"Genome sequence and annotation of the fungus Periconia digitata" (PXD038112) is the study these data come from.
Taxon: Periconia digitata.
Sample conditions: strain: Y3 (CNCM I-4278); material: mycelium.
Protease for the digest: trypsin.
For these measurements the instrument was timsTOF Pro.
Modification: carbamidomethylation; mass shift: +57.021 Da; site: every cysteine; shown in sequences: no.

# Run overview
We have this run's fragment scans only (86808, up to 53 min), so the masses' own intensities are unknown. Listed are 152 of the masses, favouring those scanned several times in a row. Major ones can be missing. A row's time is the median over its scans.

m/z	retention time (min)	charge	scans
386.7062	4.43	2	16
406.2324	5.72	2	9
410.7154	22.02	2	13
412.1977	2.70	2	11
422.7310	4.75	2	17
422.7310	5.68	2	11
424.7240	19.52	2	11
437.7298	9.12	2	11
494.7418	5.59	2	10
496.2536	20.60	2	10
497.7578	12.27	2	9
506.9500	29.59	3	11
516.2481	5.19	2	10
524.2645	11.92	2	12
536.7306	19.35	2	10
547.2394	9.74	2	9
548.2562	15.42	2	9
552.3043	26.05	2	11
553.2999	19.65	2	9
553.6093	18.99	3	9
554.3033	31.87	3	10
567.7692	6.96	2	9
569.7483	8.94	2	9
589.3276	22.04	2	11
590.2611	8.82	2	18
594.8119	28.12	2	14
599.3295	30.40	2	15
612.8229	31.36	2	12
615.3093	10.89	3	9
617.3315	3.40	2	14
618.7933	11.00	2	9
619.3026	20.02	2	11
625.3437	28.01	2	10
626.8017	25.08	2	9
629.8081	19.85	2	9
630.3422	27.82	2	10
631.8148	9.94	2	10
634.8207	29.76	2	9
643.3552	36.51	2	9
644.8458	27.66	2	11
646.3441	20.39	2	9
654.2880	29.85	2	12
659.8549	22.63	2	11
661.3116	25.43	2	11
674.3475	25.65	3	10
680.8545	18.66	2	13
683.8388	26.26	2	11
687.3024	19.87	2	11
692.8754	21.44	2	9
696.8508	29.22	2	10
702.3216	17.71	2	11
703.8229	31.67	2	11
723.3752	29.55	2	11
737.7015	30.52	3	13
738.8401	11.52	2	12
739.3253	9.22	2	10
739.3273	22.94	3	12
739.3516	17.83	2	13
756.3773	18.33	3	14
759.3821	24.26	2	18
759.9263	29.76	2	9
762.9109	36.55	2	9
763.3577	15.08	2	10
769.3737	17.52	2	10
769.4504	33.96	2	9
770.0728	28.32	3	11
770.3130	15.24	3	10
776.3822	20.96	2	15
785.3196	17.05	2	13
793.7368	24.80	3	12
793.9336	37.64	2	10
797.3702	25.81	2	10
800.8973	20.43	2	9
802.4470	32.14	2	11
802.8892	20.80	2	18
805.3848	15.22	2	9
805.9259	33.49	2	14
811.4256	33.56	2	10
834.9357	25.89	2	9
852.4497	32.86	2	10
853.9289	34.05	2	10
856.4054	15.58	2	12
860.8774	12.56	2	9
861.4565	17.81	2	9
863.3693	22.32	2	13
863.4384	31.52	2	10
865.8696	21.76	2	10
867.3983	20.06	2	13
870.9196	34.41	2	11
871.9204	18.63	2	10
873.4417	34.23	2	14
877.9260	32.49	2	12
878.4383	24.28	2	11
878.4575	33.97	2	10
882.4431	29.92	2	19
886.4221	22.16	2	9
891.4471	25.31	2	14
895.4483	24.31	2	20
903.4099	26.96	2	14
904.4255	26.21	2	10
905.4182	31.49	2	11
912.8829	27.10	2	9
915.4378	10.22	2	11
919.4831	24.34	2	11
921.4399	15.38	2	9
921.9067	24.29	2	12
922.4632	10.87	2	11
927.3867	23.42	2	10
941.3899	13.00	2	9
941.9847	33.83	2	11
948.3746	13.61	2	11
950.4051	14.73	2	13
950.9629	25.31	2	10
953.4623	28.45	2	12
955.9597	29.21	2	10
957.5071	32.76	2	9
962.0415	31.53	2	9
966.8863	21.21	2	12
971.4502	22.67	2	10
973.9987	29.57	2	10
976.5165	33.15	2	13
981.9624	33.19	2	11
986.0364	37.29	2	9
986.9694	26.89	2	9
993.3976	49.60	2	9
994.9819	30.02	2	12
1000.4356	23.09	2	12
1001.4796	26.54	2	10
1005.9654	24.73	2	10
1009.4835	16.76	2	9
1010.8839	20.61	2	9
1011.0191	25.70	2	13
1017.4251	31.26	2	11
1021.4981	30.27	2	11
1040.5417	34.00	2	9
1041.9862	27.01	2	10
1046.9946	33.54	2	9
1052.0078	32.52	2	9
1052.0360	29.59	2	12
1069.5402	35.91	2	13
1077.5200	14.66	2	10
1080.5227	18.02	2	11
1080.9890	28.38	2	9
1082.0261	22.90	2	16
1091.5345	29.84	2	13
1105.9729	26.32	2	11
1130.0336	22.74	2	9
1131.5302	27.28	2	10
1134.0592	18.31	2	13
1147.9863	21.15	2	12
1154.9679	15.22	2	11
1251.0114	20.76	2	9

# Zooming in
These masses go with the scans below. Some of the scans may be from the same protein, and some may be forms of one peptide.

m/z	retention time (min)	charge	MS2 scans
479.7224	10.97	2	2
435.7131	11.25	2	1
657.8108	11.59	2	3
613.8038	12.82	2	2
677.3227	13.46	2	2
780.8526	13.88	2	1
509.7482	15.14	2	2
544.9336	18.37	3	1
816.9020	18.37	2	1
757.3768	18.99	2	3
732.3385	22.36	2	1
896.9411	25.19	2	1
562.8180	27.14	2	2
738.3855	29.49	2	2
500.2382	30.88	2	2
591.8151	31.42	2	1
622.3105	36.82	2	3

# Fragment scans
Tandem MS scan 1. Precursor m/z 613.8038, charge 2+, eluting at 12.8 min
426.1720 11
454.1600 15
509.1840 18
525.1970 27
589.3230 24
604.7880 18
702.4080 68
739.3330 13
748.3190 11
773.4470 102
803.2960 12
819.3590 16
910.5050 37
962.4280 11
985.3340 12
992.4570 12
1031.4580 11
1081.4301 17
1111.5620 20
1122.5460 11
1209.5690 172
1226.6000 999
Explained peaks:
- y5+, 589.3230
- y6+, 702.4080
- y7+, 773.4470
- y8+, 910.5050
- y10+, 1111.5620
- b4+, 454.1600
- b5+, 525.1970
- b7+, 739.3330
- a4+, 426.1720
- prec-H2O++, 604.7880
- prec+, 1226.6000
Candidates:
1) DSNHAITLAER: 99%
Protein: 6-phosphogluconate dehydrogenase 2 (PDIGIT_LOCUS8668, A0A9W4XKS4)

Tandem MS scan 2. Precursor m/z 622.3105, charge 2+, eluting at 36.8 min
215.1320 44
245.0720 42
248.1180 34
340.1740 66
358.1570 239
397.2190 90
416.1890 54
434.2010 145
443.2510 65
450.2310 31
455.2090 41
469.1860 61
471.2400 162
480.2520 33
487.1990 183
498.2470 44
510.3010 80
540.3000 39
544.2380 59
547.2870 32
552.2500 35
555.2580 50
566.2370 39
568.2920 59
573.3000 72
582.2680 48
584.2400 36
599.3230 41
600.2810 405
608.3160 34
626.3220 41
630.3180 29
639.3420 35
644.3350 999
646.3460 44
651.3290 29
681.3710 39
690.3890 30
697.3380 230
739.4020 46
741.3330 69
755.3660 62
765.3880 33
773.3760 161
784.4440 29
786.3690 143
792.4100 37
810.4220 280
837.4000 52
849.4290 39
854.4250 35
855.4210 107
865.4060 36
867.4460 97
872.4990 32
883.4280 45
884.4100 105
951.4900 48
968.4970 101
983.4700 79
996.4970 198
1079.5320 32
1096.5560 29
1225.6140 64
Explained peaks: -
Candidates: not identified

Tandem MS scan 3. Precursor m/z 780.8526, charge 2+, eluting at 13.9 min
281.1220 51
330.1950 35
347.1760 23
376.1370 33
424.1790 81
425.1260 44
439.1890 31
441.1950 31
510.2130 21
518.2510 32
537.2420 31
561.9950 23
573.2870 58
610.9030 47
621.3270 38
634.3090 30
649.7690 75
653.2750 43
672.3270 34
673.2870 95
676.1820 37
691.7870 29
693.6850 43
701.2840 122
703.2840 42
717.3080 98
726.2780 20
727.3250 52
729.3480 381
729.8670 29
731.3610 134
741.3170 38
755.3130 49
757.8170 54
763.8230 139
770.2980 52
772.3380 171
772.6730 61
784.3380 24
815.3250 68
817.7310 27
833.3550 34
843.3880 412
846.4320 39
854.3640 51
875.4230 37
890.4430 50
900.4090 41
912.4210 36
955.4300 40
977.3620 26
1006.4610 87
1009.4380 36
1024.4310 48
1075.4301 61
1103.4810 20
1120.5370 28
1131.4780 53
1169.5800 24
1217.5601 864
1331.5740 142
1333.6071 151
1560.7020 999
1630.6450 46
Explained peaks:
- y4+, 518.2510
- y6+, 729.3480
- y7+, 843.3880
- y8+, 1006.4610
- y10+, 1217.5601
- y11+, 1331.5740
- y9-NH3+, 1103.4810
- b5-NH3+, 424.1790
- b6-H2O+, 537.2420
- b7-NH3+, 701.2840
- b8-NH3+, 815.3250
- prec-NH3++, 772.3380
- prec+, 1560.7020
Candidates:
1) GATNPNYNPNDDIR: 90%
Protein: RRM domain-containing protein (PDIGIT_LOCUS12101, A0A9W4UNJ0)

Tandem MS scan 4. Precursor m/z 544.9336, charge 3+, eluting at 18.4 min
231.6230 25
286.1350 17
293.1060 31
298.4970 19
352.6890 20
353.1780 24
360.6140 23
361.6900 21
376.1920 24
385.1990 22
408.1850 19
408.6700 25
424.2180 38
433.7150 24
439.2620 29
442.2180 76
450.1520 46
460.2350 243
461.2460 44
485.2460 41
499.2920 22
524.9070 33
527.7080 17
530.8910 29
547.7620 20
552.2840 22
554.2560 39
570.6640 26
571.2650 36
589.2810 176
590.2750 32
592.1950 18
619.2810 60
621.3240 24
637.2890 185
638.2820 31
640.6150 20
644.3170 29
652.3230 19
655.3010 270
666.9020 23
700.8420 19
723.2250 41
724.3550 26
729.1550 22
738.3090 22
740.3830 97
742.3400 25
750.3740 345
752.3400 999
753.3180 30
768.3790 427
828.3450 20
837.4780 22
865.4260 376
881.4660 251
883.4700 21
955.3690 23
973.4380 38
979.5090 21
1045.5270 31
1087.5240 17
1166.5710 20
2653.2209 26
Explained peaks:
- y4+, 460.2350
- y5+, 589.2810
- y6+, 752.3400
- y7+, 865.4260
- y10+, 1166.5710
- y11++, 652.3230
- b5+, 554.2560
- b6+, 655.3010
- b7+, 768.3790
- b8+, 881.4660
- y4-H2O+, 442.2180
- y5-H2O+, 571.2650
- y5-H2O++, 286.1350
- y7-H2O++, 424.2180
- b6-H2O+, 637.2890
- b7-H2O+, 750.3740
- a7+, 740.3830
Candidates:
1) SLEHSTIIYEPSEK: 99%
Protein: WD40 repeat-like protein (PDIGIT_LOCUS9979, A0A9W4XMC2)

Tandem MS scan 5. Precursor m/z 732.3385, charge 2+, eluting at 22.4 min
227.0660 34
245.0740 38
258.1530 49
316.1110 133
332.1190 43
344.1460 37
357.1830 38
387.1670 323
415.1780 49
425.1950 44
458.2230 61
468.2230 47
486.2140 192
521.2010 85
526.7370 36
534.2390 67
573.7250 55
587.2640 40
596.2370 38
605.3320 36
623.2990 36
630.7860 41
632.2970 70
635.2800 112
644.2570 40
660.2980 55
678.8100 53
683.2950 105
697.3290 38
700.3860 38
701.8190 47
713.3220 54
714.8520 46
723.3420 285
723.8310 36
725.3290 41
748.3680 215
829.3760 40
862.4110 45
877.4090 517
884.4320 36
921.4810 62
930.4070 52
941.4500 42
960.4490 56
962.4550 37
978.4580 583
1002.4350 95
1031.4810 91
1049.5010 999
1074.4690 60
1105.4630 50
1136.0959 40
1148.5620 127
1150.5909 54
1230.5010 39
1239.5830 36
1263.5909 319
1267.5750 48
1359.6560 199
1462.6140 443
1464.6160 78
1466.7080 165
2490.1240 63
Explained peaks:
- y4+, 534.2390
- y5+, 635.2800
- y6+, 748.3680
- y7+, 877.4090
- y8+, 978.4580
- y9+, 1049.5010
- y10+, 1148.5620
- y11+, 1263.5909
- y11++, 632.2970
- b3+, 316.1110
- b4+, 415.1780
- b5+, 486.2140
- b6+, 587.2640
- b8+, 829.3760
- y8-H2O+, 960.4490
- y9-H2O+, 1031.4810
- y11-H2O++, 623.2990
- a5+, 458.2230
- prec-H2O++, 723.3420
- prec-NH3++, 723.8310
- internal ED-H2O, 227.0660
- internal ED, 245.0740
- internal EDV, 344.1460
Candidates:
1) AEDVATELTEEEK: 99%
Protein: Multiple RNA-binding domain-containing protein 1 (PDIGIT_LOCUS12416, A0A9W4UP41)

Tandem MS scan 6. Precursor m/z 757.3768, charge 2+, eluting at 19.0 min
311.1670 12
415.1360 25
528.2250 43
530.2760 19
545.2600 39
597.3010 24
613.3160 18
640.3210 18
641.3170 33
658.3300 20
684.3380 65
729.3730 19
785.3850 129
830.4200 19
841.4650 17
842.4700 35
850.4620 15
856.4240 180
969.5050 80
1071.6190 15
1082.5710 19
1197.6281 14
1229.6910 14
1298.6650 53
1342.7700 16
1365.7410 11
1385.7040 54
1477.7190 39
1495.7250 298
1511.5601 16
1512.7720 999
Explained peaks:
- y5+, 597.3010
- y6+, 684.3380
- y7+, 785.3850
- y8+, 856.4240
- y9+, 969.5050
- y10+, 1082.5710
- y11+, 1197.6281
- y12+, 1298.6650
- y13+, 1385.7040
- b5+, 545.2600
- b6+, 658.3300
- b7+, 729.3730
- b8+, 830.4200
- b4-NH3+, 415.1360
- b5-NH3+, 528.2250
- b6-H2O+, 640.3210
- b6-NH3+, 641.3170
Candidates:
1) QSTDLLATSGDHLR: 99%
Protein: WD40 repeat-like protein (PDIGIT_LOCUS9979, A0A9W4XMC2)

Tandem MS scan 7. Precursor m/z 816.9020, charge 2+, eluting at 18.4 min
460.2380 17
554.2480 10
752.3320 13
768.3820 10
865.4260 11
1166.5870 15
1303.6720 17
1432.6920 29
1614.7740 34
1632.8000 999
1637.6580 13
The same neutral mass as scan 4, in a different charge state and at about the same time. Recurring here: scan 4's b5+, b7+, y4+, y6+, y7+ and y10+.
Explained peaks:
- y4+, 460.2380
- y6+, 752.3320
- y7+, 865.4260
- y10+, 1166.5870
- y12+, 1432.6920
- b5+, 554.2480
- b7+, 768.3820
- prec+, 1632.8000
Candidates:
1) SLEHSTIIYEPSEK: 90%
Protein: WD40 repeat-like protein (PDIGIT_LOCUS9979, A0A9W4XMC2)

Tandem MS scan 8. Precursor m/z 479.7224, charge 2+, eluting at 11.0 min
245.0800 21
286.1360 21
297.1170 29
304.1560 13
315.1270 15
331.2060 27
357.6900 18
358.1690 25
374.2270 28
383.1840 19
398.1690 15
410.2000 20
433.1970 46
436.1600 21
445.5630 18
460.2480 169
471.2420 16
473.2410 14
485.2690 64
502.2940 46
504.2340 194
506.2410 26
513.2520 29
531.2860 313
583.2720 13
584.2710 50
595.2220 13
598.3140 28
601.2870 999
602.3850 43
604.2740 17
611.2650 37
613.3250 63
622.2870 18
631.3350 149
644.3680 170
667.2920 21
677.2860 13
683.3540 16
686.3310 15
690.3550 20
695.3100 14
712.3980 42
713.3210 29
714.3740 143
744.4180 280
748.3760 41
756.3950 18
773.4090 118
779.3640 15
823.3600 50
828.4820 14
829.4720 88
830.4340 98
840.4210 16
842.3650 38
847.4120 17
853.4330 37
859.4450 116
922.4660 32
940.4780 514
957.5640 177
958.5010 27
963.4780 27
Explained peaks:
- y2+, 304.1560
- y3+, 433.1970
- y4+, 504.2340
- y5+, 601.2870
- y6+, 714.3740
- y6++, 357.6900
- b2+, 245.0800
- y5-H2O+, 583.2720
- y5-NH3+, 584.2710
Candidates:
1) EDLPAEER: 98%
Protein: Guanine nucleotide-exchange factor SEC12 (PDIGIT_LOCUS13460, A0A9W4UQL4)

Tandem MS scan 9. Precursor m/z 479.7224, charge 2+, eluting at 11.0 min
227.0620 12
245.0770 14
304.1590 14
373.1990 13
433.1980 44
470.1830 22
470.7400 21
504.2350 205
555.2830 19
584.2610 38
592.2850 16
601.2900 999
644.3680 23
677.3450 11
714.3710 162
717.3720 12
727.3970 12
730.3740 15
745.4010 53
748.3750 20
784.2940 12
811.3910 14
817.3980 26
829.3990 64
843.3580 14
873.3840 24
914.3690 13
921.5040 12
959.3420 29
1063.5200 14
The same precursor as scan 8 and at about the same time. Shared peaks include that scan's b2+, y2+, y3+, y4+, y5+ and y6+.
Explained peaks:
- y2+, 304.1590
- y3+, 433.1980
- y4+, 504.2350
- y5+, 601.2900
- y6+, 714.3710
- y7+, 829.3990
- b2+, 245.0770
- y5-NH3+, 584.2610
- y7-H2O+, 811.3910
- b2-H2O+, 227.0620
Candidates:
1) EDLPAEER: 99%
Protein: Guanine nucleotide-exchange factor SEC12 (PDIGIT_LOCUS13460, A0A9W4UQL4)

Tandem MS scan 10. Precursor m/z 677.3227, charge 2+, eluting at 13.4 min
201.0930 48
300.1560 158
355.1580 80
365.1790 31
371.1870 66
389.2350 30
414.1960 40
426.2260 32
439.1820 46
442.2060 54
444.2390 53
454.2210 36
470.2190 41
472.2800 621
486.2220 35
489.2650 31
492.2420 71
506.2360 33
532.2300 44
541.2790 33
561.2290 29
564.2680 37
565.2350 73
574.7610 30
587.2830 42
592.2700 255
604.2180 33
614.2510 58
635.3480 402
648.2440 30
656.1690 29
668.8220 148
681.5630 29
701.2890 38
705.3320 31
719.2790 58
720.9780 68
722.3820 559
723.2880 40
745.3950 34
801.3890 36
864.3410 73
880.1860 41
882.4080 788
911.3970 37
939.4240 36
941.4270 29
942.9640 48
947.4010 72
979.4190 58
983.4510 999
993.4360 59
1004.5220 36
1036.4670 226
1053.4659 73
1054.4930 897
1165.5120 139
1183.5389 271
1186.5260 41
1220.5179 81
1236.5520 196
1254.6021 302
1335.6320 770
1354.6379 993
Explained peaks:
- y4+, 472.2800
- y5+, 635.3480
- y6+, 722.3820
- y7+, 882.4080
- y8+, 983.4510
- y8++, 492.2420
- y9+, 1054.4930
- y10+, 1183.5389
- y10++, 592.2700
- y11+, 1254.6021
- b3+, 300.1560
- b4+, 371.1870
- b9+, 979.4190
- y10-H2O+, 1165.5120
- y11-H2O+, 1236.5520
- b5-H2O+, 454.2210
- b6-H2O+, 614.2510
- b7-H2O+, 701.2890
- b8-H2O+, 864.3410
- prec-NH3++, 668.8220
Candidates:
1) VAEATCSYPVTR: 99%
Protein: WD40 repeat-like protein (PDIGIT_LOCUS9979, A0A9W4XMC2)

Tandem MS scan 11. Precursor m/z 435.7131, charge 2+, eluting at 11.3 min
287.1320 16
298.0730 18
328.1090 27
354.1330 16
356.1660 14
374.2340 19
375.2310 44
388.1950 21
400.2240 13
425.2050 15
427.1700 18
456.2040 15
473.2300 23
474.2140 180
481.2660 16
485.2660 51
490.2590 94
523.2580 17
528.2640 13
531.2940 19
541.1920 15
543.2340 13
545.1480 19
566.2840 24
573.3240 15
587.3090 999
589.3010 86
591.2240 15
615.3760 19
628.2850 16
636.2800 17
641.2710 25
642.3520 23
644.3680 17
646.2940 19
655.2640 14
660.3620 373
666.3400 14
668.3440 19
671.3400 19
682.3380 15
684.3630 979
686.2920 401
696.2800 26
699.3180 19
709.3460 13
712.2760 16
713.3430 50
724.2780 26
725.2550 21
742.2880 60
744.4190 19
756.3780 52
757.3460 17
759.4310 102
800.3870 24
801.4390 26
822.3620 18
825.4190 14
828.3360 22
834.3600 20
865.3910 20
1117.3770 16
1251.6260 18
Explained peaks:
- y3+, 375.2310
- y4+, 490.2590
- y5+, 587.3090
- y6+, 684.3630
- y4-NH3+, 473.2300
Candidates:
1) ADPPDLSR: 90%
Protein: Histone chaperone (PDIGIT_LOCUS11974, A0A9W4XPF7)

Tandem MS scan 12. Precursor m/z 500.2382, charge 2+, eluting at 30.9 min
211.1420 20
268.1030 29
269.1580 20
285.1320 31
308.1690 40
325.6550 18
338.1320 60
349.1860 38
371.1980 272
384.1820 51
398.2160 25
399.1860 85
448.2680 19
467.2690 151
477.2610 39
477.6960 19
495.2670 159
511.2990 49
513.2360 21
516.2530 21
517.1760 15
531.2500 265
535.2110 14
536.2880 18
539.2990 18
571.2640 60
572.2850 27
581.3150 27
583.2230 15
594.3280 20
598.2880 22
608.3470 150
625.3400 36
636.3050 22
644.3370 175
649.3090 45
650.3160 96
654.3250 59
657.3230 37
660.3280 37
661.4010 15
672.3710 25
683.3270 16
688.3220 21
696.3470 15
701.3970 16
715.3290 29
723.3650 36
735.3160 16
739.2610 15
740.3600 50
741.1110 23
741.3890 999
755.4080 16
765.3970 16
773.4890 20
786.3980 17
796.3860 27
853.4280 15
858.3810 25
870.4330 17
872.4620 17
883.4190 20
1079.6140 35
Explained peaks:
- y3+, 384.1820
- y4+, 531.2500
- y5+, 644.3370
- y6+, 741.3890
- y6++, 371.1980
- y7+, 870.4330
- b3-H2O+, 338.1320
- b5-H2O+, 598.2880
- internal PL, 211.1420
- internal FH, 285.1320
- internal LFH, 398.2160
- internal PLFH, 495.2670
- internal LFHI, 511.2990
Candidates:
1) EEPLFHID: 99%
Protein: 6-phosphogluconate dehydrogenase 2 (PDIGIT_LOCUS8668, A0A9W4XKS4)

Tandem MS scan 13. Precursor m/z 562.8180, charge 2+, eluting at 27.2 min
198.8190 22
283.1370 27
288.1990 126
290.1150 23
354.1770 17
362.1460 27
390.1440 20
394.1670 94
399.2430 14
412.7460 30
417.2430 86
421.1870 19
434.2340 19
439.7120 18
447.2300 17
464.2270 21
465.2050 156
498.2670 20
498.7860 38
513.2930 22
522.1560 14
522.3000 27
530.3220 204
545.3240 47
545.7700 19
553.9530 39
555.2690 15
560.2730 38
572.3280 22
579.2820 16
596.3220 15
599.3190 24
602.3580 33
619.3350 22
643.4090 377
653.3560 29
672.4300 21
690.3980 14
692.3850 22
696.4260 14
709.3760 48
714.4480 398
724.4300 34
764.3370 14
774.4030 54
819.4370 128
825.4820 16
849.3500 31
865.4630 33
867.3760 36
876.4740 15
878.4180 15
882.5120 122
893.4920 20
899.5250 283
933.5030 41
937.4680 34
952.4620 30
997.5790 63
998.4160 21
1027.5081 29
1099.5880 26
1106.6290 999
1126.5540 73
Explained peaks:
- y2+, 288.1990
- y3+, 417.2430
- y4+, 530.3220
- y5+, 643.4090
- y6+, 714.4480
- y8+, 899.5250
- y9++, 498.7860
- b3+, 283.1370
- y4-NH3+, 513.2930
- y6-H2O+, 696.4260
- y7-NH3+, 825.4820
- y7-H2O++, 412.7460
- y8-NH3+, 882.5120
- b4-NH3+, 394.1670
- b5-H2O+, 464.2270
- b5-NH3+, 465.2050
- b7-H2O+, 690.3980
- b8-H2O+, 819.4370
- b9-NH3+, 933.5030
- internal PGQA, 354.1770
Candidates:
1) QPGQALLELR: 99%
Protein: WD40 repeat-like protein (PDIGIT_LOCUS9979, A0A9W4XMC2)

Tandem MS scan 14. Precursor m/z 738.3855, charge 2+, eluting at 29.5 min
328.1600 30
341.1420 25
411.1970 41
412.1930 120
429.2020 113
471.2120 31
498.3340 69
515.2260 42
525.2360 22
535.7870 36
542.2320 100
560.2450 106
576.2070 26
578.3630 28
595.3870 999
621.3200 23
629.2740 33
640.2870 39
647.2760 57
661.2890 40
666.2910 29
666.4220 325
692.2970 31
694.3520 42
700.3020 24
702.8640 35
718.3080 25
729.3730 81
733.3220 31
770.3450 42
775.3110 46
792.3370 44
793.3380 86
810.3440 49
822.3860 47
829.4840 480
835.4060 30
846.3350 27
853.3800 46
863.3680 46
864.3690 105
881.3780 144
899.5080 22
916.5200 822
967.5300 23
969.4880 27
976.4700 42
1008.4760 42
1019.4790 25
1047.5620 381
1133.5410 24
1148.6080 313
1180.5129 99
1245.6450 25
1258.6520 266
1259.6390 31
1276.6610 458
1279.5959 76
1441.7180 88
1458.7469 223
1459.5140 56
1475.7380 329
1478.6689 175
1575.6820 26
Explained peaks:
- y4+, 498.3340
- y5+, 595.3870
- y6+, 666.4220
- y7+, 829.4840
- y8+, 916.5200
- y9+, 1047.5620
- y10+, 1148.6080
- y11+, 1276.6610
- y12++, 702.8640
- b3+, 328.1600
- b4+, 429.2020
- b5+, 560.2450
- b6+, 647.2760
- b7+, 810.3440
- b8+, 881.3780
- y5-NH3+, 578.3630
- y8-NH3+, 899.5080
- y11-H2O+, 1258.6520
- y11-NH3+, 1259.6390
- y12-NH3++, 694.3520
- b4-H2O+, 411.1970
- b5-H2O+, 542.2320
- b6-H2O+, 629.2740
- b7-H2O+, 792.3370
- b8-H2O+, 863.3680
- a8+, 853.3800
- prec-H2O++, 729.3730
Candidates:
1) AQQTMSYAPPLLR: 99%
Protein: WD40 repeat-like protein (PDIGIT_LOCUS9979, A0A9W4XMC2)

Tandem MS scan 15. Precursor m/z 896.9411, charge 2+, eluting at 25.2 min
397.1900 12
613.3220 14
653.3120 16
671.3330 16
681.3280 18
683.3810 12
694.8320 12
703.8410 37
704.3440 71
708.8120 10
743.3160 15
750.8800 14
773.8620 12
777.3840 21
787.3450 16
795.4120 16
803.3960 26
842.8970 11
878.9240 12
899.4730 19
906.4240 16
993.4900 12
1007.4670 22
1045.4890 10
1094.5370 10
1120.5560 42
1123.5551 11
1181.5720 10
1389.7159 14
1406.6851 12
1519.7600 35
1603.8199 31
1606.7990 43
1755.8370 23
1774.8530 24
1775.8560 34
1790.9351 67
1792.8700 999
Explained peaks:
- y10+, 993.4900
- y11+, 1094.5370
- y12+, 1181.5720
- y14+, 1406.6851
- y14++, 703.8410
- y15+, 1519.7600
- y16+, 1606.7990
- b10+, 1045.4890
- y14-H2O++, 694.8320
- b6-H2O+, 681.3280
- prec+, 1792.8700
Candidates:
1) WSLPQSTGSTASNTISR: 90%
Protein: WD40 repeat-like protein (PDIGIT_LOCUS9979, A0A9W4XMC2)

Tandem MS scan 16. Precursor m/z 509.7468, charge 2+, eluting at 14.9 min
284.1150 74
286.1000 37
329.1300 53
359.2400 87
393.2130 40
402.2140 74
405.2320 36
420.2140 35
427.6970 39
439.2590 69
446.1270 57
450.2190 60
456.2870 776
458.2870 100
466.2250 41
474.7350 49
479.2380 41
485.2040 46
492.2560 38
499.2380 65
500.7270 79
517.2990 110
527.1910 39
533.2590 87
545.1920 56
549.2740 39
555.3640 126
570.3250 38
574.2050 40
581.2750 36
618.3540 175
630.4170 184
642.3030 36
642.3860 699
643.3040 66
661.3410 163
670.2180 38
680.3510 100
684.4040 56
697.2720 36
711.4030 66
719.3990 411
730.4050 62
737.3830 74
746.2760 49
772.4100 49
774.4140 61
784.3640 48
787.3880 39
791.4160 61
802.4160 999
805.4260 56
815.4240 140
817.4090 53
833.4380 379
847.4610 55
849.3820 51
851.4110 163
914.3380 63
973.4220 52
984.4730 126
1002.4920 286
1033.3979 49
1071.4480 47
Explained peaks:
- y3+, 359.2400
- y4+, 456.2870
- y5+, 555.3640
- y6+, 642.3860
- y7+, 802.4160
- y8++, 466.2250
- y4-NH3+, 439.2590
- b4-H2O+, 446.1270
- b5-H2O+, 545.1920
Candidates:
1) SECSVPALR: 95%
Protein: 6-phosphogluconate dehydrogenase 2 (PDIGIT_LOCUS8668, A0A9W4XKS4)

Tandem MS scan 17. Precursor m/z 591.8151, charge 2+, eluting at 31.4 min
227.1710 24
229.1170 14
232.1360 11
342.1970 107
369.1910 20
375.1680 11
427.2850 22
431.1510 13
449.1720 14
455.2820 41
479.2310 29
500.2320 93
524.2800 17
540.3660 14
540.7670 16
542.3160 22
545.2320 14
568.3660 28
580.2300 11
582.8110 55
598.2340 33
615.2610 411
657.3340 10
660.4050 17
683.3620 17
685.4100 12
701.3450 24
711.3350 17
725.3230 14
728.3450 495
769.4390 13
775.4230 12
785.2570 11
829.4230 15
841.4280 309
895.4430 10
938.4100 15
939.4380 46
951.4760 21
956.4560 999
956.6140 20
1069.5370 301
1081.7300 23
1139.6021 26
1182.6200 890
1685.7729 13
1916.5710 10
Explained peaks:
- y2+, 232.1360
- y3+, 369.1910
- y4+, 500.2320
- y5+, 615.2610
- y6+, 728.3450
- y7+, 841.4280
- y8+, 956.4560
- y9+, 1069.5370
- b2+, 227.1710
- b3+, 342.1970
- b4+, 455.2820
- b5+, 568.3660
- y5-NH3+, 598.2340
- a4+, 427.2850
- prec-H2O++, 582.8110
- prec+, 1182.6200
- internal LD, 229.1170
Candidates:
1) LLDLLDMHGR: 99%
Protein: Guanine nucleotide-exchange factor SEC12 (PDIGIT_LOCUS13460, A0A9W4UQL4)

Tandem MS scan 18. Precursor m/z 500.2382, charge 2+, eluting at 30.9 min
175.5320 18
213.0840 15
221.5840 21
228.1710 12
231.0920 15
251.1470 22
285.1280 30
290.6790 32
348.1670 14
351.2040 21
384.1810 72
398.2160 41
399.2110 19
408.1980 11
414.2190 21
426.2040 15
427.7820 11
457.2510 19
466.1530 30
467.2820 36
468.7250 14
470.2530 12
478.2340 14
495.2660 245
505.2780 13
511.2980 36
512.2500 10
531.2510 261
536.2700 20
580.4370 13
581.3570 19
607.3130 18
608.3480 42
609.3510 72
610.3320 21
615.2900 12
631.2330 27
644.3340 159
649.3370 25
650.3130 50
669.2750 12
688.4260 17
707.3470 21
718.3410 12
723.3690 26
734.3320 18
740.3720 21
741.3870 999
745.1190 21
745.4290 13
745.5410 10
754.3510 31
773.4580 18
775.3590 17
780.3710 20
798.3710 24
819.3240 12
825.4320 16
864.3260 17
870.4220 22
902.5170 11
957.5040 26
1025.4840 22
Same precursor as scan 12 and at about the same time. Recurring here: that scan's y3+, y4+, y5+, y6+ and y7+.
Explained peaks:
- y3+, 384.1810
- y4+, 531.2510
- y5+, 644.3340
- y6+, 741.3870
- y7+, 870.4220
- y6-H2O+, 723.3690
- a2+, 231.0920
- internal HI, 251.1470
- internal LFH, 398.2160
- internal PLFH, 495.2660
- internal LFHI, 511.2980
- internal PLFHI, 608.3480
Candidates:
1) EEPLFHID: 99%
Protein: 6-phosphogluconate dehydrogenase 2 (PDIGIT_LOCUS8668, A0A9W4XKS4)

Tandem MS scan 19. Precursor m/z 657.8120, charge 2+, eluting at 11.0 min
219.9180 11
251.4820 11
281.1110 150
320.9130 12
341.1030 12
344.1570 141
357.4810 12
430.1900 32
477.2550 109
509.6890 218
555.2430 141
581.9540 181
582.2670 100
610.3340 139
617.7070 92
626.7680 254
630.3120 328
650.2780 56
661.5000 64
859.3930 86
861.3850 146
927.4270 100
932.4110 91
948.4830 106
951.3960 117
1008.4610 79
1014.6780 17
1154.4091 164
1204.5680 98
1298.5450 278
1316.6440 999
Explained peaks: -
Candidates: no reliable match

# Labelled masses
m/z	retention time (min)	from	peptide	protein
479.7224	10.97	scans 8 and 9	EDLPAEER	Guanine nucleotide-exchange factor SEC12 (A0A9W4UQL4)
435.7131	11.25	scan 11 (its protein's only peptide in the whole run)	ADPPDLSR	Histone chaperone (A0A9W4XPF7) (rests on one peptide)
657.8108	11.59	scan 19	unknown	-
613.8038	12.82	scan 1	DSNHAITLAER	6-phosphogluconate dehydrogenase 2 (A0A9W4XKS4)
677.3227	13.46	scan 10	VAEATCSYPVTR	WD40 repeat-like protein (A0A9W4XMC2)
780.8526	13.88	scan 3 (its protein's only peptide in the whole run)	GATNPNYNPNDDIR	RRM domain-containing protein (A0A9W4UNJ0) (rests on one peptide)
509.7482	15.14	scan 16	SECSVPALR	6-phosphogluconate dehydrogenase 2 (A0A9W4XKS4)
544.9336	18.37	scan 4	SLEHSTIIYEPSEK	WD40 repeat-like protein (A0A9W4XMC2)
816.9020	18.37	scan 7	SLEHSTIIYEPSEK	WD40 repeat-like protein (A0A9W4XMC2)
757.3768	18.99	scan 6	QSTDLLATSGDHLR	WD40 repeat-like protein (A0A9W4XMC2)
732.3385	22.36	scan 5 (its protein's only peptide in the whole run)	AEDVATELTEEEK	Multiple RNA-binding domain-containing protein 1 (A0A9W4UP41) (rests on one peptide)
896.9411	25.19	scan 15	WSLPQSTGSTASNTISR	WD40 repeat-like protein (A0A9W4XMC2)
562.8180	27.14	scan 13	QPGQALLELR	WD40 repeat-like protein (A0A9W4XMC2)
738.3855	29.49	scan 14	AQQTMSYAPPLLR	WD40 repeat-like protein (A0A9W4XMC2)
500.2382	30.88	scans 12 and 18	EEPLFHID	6-phosphogluconate dehydrogenase 2 (A0A9W4XKS4)
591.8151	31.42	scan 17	LLDLLDMHGR	Guanine nucleotide-exchange factor SEC12 (A0A9W4UQL4)
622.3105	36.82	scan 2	unknown	-

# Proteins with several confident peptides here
- Scans 1, 12, 16 and 18: 3 peptides of 6-phosphogluconate dehydrogenase 2 (PDIGIT_LOCUS8668, A0A9W4XKS4). These scans cover residues 238-245 and 250-269 of its 307 residues.
- Scans 4, 6, 7, 10, 13, 14 and 15: 6 peptides of WD40 repeat-like protein (PDIGIT_LOCUS9979, A0A9W4XMC2). These scans cover residues 399-410, 421-434, 436-452, 556-569, 588-600 and 628-637 of its 781 residues.
- Scans 8, 9 and 17: 2 peptides of Guanine nucleotide-exchange factor SEC12 (PDIGIT_LOCUS13460, A0A9W4UQL4). These scans cover residues 530-547 of its 634 residues.